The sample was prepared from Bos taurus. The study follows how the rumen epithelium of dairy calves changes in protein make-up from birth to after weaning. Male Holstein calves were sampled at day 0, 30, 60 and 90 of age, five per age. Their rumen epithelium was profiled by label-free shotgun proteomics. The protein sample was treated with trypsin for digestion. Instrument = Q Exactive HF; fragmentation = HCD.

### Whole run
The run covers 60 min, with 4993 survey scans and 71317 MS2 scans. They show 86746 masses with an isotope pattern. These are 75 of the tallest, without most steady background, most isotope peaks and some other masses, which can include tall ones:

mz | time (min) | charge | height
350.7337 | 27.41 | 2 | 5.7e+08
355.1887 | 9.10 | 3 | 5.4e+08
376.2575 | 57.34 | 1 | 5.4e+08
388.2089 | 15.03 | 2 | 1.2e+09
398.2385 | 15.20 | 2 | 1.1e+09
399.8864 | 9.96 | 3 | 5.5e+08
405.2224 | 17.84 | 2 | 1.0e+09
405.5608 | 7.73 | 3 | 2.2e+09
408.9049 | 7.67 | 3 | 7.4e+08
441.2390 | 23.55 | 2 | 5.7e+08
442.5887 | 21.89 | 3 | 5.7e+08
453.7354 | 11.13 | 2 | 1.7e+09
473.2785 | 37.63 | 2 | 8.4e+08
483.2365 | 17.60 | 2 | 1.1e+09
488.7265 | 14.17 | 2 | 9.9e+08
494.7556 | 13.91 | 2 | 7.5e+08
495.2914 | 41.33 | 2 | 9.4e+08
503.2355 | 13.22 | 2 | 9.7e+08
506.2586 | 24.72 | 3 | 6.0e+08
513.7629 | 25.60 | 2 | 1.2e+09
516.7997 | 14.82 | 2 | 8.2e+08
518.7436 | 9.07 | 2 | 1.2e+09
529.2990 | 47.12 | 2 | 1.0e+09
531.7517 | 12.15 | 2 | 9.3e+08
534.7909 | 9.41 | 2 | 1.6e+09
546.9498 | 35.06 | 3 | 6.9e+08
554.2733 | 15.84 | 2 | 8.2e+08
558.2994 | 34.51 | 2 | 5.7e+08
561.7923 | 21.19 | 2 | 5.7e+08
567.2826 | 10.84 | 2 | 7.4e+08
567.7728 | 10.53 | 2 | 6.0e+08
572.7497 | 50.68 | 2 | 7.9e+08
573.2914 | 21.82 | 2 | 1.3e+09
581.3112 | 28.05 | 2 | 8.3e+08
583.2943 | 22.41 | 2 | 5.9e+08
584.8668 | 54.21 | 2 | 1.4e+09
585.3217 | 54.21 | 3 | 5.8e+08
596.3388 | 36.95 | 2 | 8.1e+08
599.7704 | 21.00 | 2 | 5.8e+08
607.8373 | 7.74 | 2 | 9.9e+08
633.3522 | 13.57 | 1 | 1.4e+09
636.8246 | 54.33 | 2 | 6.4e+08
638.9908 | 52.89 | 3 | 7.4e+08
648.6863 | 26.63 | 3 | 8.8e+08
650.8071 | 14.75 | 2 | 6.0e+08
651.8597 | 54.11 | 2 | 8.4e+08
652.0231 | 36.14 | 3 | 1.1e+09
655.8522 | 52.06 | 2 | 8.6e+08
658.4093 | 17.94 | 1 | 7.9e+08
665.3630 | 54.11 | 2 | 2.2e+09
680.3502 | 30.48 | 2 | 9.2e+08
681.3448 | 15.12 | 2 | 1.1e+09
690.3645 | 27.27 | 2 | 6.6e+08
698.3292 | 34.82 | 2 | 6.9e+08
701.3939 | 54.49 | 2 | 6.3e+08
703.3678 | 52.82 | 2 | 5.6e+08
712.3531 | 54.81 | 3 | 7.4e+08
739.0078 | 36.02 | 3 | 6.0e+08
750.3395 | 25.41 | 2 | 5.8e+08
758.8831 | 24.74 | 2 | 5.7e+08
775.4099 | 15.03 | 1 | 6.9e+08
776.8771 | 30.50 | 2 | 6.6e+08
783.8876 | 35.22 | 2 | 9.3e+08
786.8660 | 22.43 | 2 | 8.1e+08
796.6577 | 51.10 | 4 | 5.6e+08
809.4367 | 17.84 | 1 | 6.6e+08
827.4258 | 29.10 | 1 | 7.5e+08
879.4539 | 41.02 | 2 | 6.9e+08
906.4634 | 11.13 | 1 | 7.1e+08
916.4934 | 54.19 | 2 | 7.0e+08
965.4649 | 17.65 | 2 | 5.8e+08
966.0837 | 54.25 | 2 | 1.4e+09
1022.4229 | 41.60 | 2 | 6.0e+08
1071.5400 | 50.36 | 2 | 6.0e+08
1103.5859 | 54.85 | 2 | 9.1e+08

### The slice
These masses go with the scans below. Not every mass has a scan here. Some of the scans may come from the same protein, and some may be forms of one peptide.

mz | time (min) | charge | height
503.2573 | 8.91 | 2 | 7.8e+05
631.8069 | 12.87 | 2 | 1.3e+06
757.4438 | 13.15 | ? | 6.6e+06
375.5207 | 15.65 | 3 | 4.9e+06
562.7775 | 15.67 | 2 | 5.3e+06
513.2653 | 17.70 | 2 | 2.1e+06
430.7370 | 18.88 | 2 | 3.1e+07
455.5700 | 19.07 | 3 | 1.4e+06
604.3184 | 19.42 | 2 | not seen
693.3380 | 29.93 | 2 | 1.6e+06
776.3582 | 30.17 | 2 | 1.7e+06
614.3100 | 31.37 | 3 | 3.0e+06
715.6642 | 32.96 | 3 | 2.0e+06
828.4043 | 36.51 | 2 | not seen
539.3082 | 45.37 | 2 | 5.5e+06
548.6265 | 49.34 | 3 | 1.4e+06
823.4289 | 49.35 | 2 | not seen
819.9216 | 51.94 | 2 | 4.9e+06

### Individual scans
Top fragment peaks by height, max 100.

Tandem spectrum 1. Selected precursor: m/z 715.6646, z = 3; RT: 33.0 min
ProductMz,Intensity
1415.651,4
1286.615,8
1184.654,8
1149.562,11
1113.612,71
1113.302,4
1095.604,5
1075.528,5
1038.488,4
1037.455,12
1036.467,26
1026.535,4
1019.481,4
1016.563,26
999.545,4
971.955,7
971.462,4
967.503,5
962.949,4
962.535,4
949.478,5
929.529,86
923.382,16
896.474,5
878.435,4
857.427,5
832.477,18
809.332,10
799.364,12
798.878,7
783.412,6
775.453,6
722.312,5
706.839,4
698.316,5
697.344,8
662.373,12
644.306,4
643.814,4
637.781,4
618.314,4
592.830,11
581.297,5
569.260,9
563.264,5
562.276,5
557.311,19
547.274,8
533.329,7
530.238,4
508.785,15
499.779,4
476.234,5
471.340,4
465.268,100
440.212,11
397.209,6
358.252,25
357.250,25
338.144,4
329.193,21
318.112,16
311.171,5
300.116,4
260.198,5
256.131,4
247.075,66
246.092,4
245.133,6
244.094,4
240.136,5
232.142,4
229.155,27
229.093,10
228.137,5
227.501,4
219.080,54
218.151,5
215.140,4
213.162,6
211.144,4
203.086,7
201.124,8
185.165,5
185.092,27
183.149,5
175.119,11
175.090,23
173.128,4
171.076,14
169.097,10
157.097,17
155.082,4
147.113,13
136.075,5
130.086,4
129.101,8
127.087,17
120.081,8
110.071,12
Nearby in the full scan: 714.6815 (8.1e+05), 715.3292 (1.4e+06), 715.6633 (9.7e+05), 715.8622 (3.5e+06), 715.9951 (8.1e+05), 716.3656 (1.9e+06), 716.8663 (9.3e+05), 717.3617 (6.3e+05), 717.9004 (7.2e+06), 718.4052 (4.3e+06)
Assignments:
175.119	y(1)
232.142	y(2)
562.276	y(5)
722.312	y(6)
809.332	y(7)
923.382	y(8)
1036.467	y(9)
1149.562	y(10)
1286.615	y(11)
643.814	y(11)²⁺
1415.651	y(12)
857.427	y(15)²⁺
971.462	y(17)²⁺
203.086	b(2)
530.238	b(5)
798.878	y(14)-H2O²⁺
799.364	y(14)-NH3²⁺
962.949	y(17)-NH3²⁺
175.090	a(2)
110.071	immonium H
Matches:
1) AMNNVQAEHILNSC[Carbamidomethyl]C[Carbamidomethyl]GLGR at M+1 (prob. 70%)
2) AMN[Deamidated]NVQAEHILNSC[Carbamidomethyl]C[Carbamidomethyl]GLGR (prob. 25%)
The 1 Da shift has two readings: isotope or deamidation.

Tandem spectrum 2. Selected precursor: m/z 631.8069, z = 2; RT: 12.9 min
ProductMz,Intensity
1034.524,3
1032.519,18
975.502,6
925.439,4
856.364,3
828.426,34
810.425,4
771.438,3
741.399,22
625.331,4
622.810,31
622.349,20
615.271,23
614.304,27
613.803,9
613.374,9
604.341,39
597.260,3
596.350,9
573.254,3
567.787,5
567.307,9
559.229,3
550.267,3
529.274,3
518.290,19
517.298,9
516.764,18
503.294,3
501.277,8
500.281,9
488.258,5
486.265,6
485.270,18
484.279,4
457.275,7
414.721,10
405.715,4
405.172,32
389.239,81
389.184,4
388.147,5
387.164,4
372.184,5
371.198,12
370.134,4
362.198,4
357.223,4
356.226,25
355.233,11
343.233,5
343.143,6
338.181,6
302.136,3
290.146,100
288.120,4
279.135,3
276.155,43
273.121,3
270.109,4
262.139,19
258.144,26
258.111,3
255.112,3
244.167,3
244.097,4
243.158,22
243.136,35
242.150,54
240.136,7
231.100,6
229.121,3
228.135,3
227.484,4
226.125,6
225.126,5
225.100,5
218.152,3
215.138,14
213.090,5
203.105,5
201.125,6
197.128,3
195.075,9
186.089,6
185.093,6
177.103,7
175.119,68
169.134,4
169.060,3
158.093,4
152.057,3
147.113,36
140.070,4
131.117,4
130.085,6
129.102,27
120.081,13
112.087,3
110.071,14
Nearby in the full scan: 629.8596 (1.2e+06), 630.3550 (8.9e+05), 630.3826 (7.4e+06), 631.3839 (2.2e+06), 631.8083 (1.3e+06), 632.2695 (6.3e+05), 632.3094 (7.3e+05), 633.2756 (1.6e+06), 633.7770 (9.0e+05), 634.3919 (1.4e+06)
Assignments:
175.119	y(1)
604.341	y(5)
741.399	y(6)
371.198	y(6)²⁺
828.426	y(7)
414.721	y(7)²⁺
975.502	y(8)
488.258	y(8)²⁺
1032.519	y(9)
516.764	y(9)²⁺
231.100	b(2)
288.120	b(3)
158.093	y(1)-NH3
500.281	y(4)-NH3
362.198	y(6)-H2O²⁺
810.425	y(7)-H2O
405.715	y(7)-H2O²⁺
213.090	b(2)-H2O
270.109	b(3)-H2O
856.364	b(8)-H2O
203.105	a(2)
622.810	precursor-H2O²⁺
110.071	immonium H
112.087	immonium R-NH3
120.081	immonium F
Matches:
1) ETGFSHSQITR (prob. 99%)

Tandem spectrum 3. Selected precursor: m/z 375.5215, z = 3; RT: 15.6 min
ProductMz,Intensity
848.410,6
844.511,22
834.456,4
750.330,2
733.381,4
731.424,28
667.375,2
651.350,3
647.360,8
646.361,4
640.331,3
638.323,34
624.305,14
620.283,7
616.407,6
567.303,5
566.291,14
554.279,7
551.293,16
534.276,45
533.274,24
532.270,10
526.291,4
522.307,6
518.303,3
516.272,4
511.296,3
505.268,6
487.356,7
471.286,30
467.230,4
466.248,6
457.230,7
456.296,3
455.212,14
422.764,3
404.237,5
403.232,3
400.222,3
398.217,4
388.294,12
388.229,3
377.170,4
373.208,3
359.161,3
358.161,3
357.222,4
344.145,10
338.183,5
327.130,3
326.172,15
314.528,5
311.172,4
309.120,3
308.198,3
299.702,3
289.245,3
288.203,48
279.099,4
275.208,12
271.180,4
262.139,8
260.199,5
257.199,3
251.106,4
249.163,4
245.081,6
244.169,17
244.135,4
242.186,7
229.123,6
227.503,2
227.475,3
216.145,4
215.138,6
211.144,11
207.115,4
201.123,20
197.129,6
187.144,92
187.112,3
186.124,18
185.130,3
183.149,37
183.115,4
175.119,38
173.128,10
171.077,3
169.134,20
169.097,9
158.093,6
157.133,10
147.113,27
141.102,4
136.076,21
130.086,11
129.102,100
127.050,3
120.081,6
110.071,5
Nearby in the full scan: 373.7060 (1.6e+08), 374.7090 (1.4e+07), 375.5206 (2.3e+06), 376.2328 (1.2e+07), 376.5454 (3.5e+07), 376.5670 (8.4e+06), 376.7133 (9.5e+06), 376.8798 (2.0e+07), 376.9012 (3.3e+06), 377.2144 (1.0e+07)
Assignments:
147.113	y(1)
262.139	y(2)
377.170	y(3)
733.381	y(6)
848.410	y(7)
505.268	b(4)
620.283	b(5)
129.102	y(1)-H2O
130.086	y(1)-NH3
359.161	y(3)-H2O
249.163	a(2)
136.076	immonium Y
Matches:
1) LYDLDKDDK (prob. 90%)
Further peaks fit a co-eluting peptide: GKPLDEVLKK (3+, m/z 376.23): b(2) 186.124, y(2) 275.208, y(3) 388.294, y(5) 616.407, b(6) 640.331, y(7) 844.511

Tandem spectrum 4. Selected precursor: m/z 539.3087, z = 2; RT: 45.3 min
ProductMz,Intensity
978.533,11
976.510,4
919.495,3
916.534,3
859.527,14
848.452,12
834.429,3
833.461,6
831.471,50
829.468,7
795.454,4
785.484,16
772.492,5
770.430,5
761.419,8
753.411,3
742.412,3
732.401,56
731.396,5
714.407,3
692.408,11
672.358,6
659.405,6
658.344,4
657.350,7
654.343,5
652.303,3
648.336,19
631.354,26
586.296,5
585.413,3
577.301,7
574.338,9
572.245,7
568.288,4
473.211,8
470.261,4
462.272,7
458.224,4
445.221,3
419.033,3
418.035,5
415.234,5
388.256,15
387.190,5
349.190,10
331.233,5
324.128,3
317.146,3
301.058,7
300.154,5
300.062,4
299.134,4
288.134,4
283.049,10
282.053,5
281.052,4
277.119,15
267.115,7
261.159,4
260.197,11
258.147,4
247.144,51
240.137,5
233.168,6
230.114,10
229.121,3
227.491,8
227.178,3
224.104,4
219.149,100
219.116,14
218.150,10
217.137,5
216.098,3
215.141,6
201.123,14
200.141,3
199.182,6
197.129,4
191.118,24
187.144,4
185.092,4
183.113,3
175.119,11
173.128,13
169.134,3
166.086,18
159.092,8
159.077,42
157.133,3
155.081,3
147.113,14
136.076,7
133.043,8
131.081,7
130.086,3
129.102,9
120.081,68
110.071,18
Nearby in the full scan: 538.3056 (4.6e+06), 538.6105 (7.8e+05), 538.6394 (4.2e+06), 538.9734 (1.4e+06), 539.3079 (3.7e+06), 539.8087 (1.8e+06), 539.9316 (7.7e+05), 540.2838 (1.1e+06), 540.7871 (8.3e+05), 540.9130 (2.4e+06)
Assignments:
147.113	y(1)
260.197	y(2)
331.233	y(3)
388.256	y(4)
574.338	y(5)
631.354	y(6)
732.401	y(7)
831.471	y(8)
978.533	y(9)
247.144	b(2)
129.102	y(1)-H2O
130.086	y(1)-NH3
672.358	b(6)-H2O
219.149	a(2)
131.081	internal TG-CO
159.077	internal TG
173.128	internal VT-CO
183.113	internal VT-H2O
201.123	internal VT
258.147	internal VTG
120.081	immonium F
159.092	immonium W
Matches:
1) VFVTGWGALK (prob. 99%)

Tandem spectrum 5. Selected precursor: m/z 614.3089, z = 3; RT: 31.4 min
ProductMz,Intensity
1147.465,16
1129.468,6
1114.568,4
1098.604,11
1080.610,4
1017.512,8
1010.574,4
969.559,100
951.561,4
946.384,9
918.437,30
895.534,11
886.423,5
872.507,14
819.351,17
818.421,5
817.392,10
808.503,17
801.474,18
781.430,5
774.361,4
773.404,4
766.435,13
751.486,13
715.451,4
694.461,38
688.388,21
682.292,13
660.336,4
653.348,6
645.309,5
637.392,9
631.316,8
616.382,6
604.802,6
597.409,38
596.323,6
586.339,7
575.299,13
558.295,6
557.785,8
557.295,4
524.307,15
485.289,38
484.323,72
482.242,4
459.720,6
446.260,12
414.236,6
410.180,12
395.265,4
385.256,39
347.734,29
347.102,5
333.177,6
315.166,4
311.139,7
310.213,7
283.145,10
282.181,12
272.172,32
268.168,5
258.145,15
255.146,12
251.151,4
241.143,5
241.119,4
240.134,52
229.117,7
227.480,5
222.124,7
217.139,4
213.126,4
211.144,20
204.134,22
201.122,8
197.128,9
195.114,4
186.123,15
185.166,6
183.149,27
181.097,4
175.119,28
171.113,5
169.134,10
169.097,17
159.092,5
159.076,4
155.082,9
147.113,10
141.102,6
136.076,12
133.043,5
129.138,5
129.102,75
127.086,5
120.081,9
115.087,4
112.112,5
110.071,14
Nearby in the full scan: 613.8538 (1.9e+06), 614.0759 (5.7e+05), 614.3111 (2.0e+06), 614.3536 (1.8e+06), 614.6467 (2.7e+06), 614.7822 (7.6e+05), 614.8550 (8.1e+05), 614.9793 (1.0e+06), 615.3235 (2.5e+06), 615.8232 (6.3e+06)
Assignments:
175.119	y(1)
272.172	y(2)
385.256	y(3)
484.323	y(4)
597.409	y(5)
694.461	y(6)
347.734	y(6)²⁺
751.486	y(7)
808.503	y(8)
895.534	y(9)
1010.574	y(10)
186.123	b(2)
414.236	b(4)
645.309	b(6)
946.384	b(9)
1147.465	b(12)
255.146	y(2)-NH3
169.097	b(2)-NH3
282.181	b(3)-NH3
141.102	b(3)-H2O²⁺
1129.468	b(12)-H2O
268.168	internal GPL
310.213	internal PLV
347.102	internal DAC[Carbamidomethyl]
133.043	immonium C(cam)
Matches:
1) GKLDAC[Carbamidomethyl]EGDSGGPLVIPR (prob. 99%)
Further peaks fit a co-eluting peptide: KEPALLELEGK (2+, m/z 613.85): y(1) 147.113, y(2) 204.134, b(2) 258.145, y(3) 333.177, y(4) 446.260, y(5) 575.299, y(6) 688.388, y(7) 801.474, y(8) 872.507, y(9) 969.559, y(10) 1098.604

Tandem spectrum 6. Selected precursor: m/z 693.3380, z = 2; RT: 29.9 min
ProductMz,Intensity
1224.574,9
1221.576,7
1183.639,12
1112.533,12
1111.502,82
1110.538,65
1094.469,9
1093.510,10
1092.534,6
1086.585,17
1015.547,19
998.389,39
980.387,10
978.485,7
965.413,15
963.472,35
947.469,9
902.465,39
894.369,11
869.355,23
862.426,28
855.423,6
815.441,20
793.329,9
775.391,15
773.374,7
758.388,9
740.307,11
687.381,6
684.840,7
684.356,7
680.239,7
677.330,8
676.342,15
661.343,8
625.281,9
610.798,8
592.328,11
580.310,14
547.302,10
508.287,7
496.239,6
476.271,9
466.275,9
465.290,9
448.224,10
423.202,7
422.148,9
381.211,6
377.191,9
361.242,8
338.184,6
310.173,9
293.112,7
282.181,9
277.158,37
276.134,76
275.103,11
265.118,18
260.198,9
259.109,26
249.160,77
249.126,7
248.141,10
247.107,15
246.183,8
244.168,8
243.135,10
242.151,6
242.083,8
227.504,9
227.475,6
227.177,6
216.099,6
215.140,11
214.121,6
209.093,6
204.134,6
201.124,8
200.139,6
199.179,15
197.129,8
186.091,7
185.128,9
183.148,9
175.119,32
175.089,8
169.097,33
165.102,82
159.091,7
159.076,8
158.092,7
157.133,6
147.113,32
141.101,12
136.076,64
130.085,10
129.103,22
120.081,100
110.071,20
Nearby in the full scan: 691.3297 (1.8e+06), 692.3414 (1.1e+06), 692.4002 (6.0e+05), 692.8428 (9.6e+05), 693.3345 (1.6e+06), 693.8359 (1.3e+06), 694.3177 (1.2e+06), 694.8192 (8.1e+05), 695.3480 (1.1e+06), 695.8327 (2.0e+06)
Assignments:
147.113	y(1)
260.198	y(2)
361.242	y(3)
476.271	y(4)
547.302	y(5)
661.343	y(6)
775.391	y(7)
862.426	y(8)
963.472	y(9)
1110.538	y(10)
276.134	b(2)
423.202	b(3)
129.103	y(1)-H2O
130.085	y(1)-NH3
1092.534	y(10)-H2O
1093.510	y(10)-NH3
610.798	y(11)-H2O²⁺
259.109	b(2)-NH3
248.141	a(2)
120.081	immonium F
Matches:
1) FQFTSNNADTIK (prob. 99%)
Further peaks fit a co-eluting peptide: YLIEEDEDAYK (2+, m/z 694.31): y(2) 310.173, y(3) 381.211, y(4) 496.239, y(5) 625.281, y(6) 740.307, y(7) 869.355, y(8) 998.389

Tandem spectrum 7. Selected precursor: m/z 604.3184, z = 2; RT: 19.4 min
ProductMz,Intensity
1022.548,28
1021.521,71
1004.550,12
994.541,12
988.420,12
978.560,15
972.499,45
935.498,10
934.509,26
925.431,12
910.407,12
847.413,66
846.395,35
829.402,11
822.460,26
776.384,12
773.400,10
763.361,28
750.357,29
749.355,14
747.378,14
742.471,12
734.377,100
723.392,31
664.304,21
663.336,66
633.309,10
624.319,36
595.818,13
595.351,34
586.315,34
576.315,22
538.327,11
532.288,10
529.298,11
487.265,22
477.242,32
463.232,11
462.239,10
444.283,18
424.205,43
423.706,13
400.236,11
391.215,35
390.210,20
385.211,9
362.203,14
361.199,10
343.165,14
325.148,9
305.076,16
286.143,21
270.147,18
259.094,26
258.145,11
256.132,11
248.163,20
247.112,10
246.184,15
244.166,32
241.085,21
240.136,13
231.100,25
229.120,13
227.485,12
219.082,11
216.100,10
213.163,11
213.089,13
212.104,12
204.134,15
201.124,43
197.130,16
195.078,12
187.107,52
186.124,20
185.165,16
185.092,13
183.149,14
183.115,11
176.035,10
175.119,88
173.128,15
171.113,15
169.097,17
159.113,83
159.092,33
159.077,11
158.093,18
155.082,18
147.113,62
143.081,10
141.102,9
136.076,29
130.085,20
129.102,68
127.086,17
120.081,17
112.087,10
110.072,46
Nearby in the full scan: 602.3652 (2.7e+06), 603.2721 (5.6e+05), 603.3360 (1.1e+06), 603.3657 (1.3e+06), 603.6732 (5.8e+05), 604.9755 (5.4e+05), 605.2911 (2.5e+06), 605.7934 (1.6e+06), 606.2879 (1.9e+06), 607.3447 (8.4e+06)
Assignments:
175.119	y(1)
390.210	y(3)
477.242	y(4)
576.315	y(5)
663.336	y(6)
734.377	y(7)
934.509	y(9)
1021.521	y(10)
187.107	b(2)
158.093	y(1)-NH3
169.097	b(2)-H2O
256.132	b(3)-H2O
343.165	b(4)-H2O
159.113	a(2)
240.136	internal ASV-H2O
258.145	internal ASV
112.087	immonium R-NH3
Matches:
1) SVSSLASVSSQR (prob. 99%)

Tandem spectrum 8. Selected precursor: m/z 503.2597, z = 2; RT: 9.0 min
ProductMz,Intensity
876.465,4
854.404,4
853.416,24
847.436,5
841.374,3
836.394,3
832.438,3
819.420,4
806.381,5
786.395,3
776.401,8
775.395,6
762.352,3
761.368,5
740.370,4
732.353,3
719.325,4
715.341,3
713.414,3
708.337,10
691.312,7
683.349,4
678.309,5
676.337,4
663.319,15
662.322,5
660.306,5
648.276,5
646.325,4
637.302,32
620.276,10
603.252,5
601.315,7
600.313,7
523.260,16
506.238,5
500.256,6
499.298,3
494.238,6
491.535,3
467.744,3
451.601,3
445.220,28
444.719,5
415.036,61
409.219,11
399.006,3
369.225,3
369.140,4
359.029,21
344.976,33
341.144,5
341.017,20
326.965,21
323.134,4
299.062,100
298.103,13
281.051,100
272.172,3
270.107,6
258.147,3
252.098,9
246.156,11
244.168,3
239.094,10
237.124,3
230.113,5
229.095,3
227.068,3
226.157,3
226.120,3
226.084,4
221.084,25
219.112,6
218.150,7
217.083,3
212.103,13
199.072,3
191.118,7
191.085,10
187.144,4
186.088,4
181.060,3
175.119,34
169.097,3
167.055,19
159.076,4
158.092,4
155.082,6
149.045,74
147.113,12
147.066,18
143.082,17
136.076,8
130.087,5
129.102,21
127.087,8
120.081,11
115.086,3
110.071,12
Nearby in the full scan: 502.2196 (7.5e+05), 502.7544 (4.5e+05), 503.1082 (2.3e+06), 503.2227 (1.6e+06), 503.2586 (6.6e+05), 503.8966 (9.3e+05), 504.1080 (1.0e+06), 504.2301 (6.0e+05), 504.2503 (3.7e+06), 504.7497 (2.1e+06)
Assignments:
175.119	y(1)
500.256	y(4)
663.319	y(5)
776.401	y(6)
847.436	y(7)
467.744	y(8)²⁺
159.076	b(2)
230.113	b(3)
158.092	y(1)-NH3
212.103	b(3)-H2O
110.071	immonium H
136.076	immonium Y
Matches:
1) ASALYTHSR (prob. 90%)

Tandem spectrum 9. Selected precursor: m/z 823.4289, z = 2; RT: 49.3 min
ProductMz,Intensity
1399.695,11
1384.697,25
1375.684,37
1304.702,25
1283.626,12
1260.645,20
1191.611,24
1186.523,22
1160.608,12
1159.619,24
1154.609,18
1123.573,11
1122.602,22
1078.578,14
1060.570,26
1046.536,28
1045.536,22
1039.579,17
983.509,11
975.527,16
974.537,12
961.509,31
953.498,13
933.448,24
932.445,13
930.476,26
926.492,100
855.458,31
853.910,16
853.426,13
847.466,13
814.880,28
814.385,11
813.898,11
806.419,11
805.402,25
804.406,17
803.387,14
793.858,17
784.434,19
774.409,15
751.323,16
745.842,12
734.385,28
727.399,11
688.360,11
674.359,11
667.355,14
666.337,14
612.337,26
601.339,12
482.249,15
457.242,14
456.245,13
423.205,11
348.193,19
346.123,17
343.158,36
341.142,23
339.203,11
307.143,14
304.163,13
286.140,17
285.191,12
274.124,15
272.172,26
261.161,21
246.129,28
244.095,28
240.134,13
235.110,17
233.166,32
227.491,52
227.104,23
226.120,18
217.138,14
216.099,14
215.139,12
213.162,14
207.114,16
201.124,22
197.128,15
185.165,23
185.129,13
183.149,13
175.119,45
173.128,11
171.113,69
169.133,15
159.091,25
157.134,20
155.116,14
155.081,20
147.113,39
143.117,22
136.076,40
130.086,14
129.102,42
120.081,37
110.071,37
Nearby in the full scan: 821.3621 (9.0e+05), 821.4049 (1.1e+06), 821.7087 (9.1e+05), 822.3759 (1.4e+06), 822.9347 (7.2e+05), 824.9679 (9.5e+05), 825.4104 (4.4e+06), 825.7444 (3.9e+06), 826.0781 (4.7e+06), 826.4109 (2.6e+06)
Assignments:
175.119	y(1)
272.172	y(2)
926.492	y(8)
1039.579	y(9)
1154.609	y(10)
1384.697	y(12)
261.161	b(2)
233.166	a(2)
120.081	immonium F
Matches:
1) IFTEDLPEVESLPR at M+1 (prob. 90%)

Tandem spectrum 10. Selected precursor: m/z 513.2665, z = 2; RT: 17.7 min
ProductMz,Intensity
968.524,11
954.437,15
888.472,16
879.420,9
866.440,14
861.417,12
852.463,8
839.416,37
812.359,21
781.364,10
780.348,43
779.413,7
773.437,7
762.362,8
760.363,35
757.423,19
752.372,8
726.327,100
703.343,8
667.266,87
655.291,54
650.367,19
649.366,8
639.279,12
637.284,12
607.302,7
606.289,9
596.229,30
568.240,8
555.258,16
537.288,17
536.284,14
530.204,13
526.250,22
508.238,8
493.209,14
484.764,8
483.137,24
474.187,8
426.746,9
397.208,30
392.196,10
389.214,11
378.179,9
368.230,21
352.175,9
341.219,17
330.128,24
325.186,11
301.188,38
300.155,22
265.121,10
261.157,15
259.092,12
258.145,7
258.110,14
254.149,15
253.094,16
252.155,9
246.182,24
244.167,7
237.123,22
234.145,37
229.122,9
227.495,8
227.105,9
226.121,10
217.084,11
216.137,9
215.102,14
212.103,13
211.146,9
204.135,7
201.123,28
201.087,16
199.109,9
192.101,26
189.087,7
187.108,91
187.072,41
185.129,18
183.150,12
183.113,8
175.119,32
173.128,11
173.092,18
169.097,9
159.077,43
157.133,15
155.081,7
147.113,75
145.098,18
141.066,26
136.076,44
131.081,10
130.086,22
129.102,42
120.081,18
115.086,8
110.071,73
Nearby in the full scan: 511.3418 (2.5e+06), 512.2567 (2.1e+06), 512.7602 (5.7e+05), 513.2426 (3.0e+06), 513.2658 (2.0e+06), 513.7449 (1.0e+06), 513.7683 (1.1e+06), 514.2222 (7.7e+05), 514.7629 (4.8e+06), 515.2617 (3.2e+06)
Assignments:
147.113	y(1)
246.182	y(2)
773.437	y(7)
888.472	y(8)
253.094	b(2)
596.229	b(5)
667.266	b(6)
780.348	b(7)
879.420	b(8)
129.102	y(1)-H2O
130.086	y(1)-NH3
861.417	b(8)-H2O
568.240	a(5)
300.155	internal DIA
110.071	immonium H
Matches:
1) HDDDIALVK (prob. 99%)

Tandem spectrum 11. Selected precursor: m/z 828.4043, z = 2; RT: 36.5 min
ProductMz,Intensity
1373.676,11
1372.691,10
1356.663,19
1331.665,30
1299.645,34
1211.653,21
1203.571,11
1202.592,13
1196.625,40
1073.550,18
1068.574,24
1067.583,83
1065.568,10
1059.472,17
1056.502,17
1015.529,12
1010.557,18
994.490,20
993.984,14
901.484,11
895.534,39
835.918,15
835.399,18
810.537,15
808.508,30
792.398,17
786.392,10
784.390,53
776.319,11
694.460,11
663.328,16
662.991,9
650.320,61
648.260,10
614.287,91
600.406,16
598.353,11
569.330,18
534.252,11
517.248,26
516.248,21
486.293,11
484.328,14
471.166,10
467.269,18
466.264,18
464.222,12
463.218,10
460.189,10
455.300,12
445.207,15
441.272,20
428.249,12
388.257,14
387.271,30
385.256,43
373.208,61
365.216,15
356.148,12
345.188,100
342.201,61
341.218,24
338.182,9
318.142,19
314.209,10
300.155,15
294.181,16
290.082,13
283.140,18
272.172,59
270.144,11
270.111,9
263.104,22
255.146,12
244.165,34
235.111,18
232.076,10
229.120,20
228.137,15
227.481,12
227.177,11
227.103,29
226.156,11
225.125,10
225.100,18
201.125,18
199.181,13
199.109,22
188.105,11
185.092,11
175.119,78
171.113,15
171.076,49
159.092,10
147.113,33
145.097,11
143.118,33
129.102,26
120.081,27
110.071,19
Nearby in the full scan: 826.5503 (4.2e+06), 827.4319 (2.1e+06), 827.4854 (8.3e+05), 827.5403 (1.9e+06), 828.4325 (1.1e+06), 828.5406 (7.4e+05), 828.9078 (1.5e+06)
Against scan 5, the neutral mass is about 185.11 Da lighter. Shared peaks include that scan's y(1), y(2), y(3), y(4), y(6), y(8), y(9) and y(10). Shifted by that mass: that scan's b(4) to 229.120 (b(2) here), b(6) to 460.189 (b(4) here).
Assignments:
175.119	y(1)
272.172	y(2)
385.256	y(3)
484.328	y(4)
694.460	y(6)
808.508	y(8)
895.534	y(9)
1010.557	y(10)
1067.583	y(11)
1196.625	y(12)
1356.663	y(13)
229.120	b(2)
300.155	b(3)
460.189	b(4)
255.146	y(2)-NH3
201.125	a(2)
Matches:
1) LDAC[Carbamidomethyl]EGDSGGPLVIPR (prob. 99%)

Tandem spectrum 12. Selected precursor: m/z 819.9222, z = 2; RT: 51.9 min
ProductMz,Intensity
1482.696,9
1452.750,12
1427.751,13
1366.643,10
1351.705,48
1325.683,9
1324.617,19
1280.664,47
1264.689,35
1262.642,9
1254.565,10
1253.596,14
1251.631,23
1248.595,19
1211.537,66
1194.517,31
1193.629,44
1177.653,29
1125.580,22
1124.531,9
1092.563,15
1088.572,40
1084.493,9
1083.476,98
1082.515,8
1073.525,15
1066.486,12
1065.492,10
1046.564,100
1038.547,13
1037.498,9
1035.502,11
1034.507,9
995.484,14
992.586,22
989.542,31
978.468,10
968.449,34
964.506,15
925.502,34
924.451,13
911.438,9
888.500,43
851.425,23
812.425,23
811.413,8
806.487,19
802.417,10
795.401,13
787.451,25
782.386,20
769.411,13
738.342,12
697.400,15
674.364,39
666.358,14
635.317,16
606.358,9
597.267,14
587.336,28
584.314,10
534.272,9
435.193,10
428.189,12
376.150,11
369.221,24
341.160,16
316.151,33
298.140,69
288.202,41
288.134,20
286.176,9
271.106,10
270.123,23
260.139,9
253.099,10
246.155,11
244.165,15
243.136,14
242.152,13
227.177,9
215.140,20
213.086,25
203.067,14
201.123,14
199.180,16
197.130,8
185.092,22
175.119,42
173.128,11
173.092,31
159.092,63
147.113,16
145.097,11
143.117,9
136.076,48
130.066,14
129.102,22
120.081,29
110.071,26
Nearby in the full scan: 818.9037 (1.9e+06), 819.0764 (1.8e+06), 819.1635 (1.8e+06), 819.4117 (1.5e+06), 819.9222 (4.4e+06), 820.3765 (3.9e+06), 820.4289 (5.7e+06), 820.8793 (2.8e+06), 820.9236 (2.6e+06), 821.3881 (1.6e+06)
Assignments:
175.119	y(1)
587.336	y(5)
674.364	y(6)
787.451	y(7)
888.500	y(8)
989.542	y(9)
1046.564	y(10)
1193.629	y(11)
1280.664	y(12)
1351.705	y(13)
1452.750	y(14)
288.134	b(2)
270.123	b(2)-H2O
341.160	b(3)-H2O
428.189	b(4)-H2O
260.139	a(2)
120.081	immonium F
159.092	immonium W
Matches:
1) WTASFGTTLSPALMR (prob. 99%)
Further peaks fit a co-eluting peptide: DSLLQDGEFTMDLR (2+, m/z 820.38): b(2) 203.067, y(2) 288.202, b(3) 316.151, y(4) 534.272, y(5) 635.317, y(6) 782.386, y(8) 968.449, y(9) 1083.476, y(10) 1211.537, y(11) 1324.617

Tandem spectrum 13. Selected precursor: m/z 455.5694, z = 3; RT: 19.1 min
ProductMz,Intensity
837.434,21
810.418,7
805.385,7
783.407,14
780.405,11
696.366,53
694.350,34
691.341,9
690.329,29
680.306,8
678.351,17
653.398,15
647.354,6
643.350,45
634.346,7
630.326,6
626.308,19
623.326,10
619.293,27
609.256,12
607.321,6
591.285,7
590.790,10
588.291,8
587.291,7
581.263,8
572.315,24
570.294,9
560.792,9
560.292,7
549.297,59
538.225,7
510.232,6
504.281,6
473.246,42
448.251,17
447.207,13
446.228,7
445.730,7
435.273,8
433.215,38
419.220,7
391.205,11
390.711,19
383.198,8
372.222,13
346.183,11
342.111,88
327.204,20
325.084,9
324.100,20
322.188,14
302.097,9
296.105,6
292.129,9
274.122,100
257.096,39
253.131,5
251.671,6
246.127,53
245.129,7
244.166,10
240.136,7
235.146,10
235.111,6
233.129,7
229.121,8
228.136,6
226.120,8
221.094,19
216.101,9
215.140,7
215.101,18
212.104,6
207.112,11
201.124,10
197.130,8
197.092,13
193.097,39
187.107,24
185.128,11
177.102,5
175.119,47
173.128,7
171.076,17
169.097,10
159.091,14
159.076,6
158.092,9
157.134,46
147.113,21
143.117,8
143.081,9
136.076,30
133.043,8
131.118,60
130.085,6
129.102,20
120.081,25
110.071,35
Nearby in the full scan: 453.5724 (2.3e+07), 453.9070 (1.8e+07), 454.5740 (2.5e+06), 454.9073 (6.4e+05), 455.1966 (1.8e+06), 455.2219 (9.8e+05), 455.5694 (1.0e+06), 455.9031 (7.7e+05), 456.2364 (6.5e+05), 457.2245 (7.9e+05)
Assignments:
175.119	y(1)
473.246	y(4)
572.315	y(5)
643.350	y(6)
780.405	y(7)
390.711	y(7)²⁺
837.434	y(8)
419.220	y(8)²⁺
590.790	y(11)²⁺
626.308	y(12)²⁺
185.128	b(2)
158.092	y(1)-NH3
245.129	y(2)-NH3
157.134	a(2)
302.097	internal ADD
110.071	immonium H
Matches:
1) LADDLGHAVPNSR (prob. 99%)

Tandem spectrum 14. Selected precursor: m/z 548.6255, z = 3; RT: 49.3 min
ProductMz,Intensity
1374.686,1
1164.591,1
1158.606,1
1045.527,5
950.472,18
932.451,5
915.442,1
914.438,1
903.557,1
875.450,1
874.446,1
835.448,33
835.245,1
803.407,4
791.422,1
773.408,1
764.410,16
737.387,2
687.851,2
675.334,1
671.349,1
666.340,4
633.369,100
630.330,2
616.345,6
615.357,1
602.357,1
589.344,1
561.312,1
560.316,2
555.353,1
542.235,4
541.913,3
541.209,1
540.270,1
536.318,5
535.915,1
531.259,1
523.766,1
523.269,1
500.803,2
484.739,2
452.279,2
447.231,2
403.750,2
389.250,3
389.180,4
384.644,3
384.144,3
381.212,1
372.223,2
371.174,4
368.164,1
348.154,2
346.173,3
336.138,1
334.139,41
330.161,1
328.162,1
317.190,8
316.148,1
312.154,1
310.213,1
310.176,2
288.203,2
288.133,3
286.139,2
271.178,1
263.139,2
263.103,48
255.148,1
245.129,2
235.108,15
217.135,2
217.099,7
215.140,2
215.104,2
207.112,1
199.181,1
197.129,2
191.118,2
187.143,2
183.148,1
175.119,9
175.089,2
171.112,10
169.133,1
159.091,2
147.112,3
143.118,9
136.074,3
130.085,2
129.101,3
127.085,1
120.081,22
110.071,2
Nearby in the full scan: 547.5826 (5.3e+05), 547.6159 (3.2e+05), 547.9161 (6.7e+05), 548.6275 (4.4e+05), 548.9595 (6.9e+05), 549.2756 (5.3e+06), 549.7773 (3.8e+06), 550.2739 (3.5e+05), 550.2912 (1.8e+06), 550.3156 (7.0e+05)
Assignments:
147.112	y(1)
310.176	y(2)
381.212	y(3)
666.340	y(6)
803.407	y(7)
932.451	y(8)
1045.527	y(9)
523.269	y(9)²⁺
1158.606	y(10)
630.330	y(11)²⁺
1374.686	y(12)
687.851	y(12)²⁺
737.387	y(13)²⁺
171.112	b(2)
129.101	y(1)-H2O
130.085	y(1)-NH3
914.438	y(8)-H2O
143.118	a(2)
110.071	immonium H
136.074	immonium Y
523.766	y(9)²⁺ isotope
Matches:
1) VAVDTLIEHGLDAYK (prob. 90%)
Further peaks fit a co-eluting peptide: FDAMPFTLR (2+, m/z 549.28): y(1) 175.119, b(2) 263.103, y(2) 288.203, b(3) 334.139, y(3) 389.250, y(4) 536.318, y(5) 633.369, y(6) 764.410, y(7) 835.448, y(8) 950.472

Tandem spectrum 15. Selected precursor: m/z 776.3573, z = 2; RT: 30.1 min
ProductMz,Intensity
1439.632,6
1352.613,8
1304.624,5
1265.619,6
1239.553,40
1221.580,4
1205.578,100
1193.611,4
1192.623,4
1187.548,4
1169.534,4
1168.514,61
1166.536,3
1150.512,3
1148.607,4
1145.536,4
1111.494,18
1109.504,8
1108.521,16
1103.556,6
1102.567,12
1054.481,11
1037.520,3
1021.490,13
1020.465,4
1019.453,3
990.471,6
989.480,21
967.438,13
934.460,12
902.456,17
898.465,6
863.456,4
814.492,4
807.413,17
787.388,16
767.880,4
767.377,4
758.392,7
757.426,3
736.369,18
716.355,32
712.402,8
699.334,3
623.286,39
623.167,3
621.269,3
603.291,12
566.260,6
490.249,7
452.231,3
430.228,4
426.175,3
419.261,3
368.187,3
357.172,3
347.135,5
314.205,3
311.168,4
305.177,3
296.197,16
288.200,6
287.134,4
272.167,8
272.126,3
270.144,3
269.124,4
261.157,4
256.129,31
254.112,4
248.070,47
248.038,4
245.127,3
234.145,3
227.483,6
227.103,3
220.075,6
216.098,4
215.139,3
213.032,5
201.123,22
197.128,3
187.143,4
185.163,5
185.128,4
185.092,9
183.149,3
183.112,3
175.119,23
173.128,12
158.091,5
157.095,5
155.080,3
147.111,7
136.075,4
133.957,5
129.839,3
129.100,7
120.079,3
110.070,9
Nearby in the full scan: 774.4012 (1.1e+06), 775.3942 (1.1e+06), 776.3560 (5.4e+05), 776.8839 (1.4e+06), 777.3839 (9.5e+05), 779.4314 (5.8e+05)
Assignments:
175.119	y(1)
716.355	y(6)
787.388	y(7)
934.460	y(8)
1021.490	y(9)
1108.521	y(10)
1205.578	y(11)
603.291	y(11)²⁺
1304.624	y(12)
248.070	b(2)
347.135	b(3)
158.091	y(1)-NH3
699.334	y(6)-NH3
1187.548	y(11)-H2O
426.175	b(4)-H2O
220.075	a(2)
120.079	immonium F
Matches:
1) SC[Carbamidomethyl]VPSSFAPEESVR (prob. 99%)

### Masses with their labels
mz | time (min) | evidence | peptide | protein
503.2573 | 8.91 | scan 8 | ASALYTHSR | FAM83B
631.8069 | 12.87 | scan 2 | ETGFSHSQITR | CHP1
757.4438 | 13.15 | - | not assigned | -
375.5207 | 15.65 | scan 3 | LYDLDKDDK | CHP1
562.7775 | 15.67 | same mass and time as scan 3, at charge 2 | LYDLDKDDK | CHP1
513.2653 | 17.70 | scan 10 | HDDDIALVK | Transmembrane protease serine (E1BJM8)
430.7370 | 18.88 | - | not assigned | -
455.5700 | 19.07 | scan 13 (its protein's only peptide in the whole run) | LADDLGHAVPNSR | MRPL50 (rests on one peptide)
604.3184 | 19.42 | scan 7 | SVSSLASVSSQR | FAM83B
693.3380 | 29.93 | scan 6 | FQFTSNNADTIK | Transmembrane protease serine (E1BJM8)
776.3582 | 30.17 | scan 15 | SC[Carbamidomethyl]VPSSFAPEESVR | FAM83B
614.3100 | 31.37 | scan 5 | GKLDAC[Carbamidomethyl]EGDSGGPLVIPR | Transmembrane protease serine (E1BJM8)
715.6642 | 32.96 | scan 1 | AMNNVQAEHILNSC[Carbamidomethyl]C[Carbamidomethyl]GLGR at M+1 (uncertain) | Transmembrane protease serine (E1BJM8)
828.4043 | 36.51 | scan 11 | LDAC[Carbamidomethyl]EGDSGGPLVIPR | Transmembrane protease serine (E1BJM8)
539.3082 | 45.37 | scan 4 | VFVTGWGALK | Transmembrane protease serine (E1BJM8)
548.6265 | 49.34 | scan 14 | VAVDTLIEHGLDAYK | FAM83B
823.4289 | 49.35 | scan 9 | IFTEDLPEVESLPR at M+1 | -
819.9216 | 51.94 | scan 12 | WTASFGTTLSPALMR | Transmembrane protease serine (E1BJM8)

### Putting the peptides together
- Scans 1, 4, 5, 6, 10, 11 and 12: 7 peptides of Transmembrane protease serine (LOC518437, E1BJM8). These scans cover residues 121-132, 161-179, 238-252, 269-277, 306-315 and 359-376 of its 418 residues.
- Scans 2 and 3: 2 peptides of Calcineurin B homologous protein 1 (CHP1, Q3SYS6). These scans cover residues 20-30 and 121-129 of its 195 residues.
- Scans 7, 8, 14 and 15: 4 peptides of Family with sequence similarity 83 member B (FAM83B, A0AAA9SGK1). These scans cover residues 30-44, 293-306, 322-333 and 542-550 of its 1027 residues.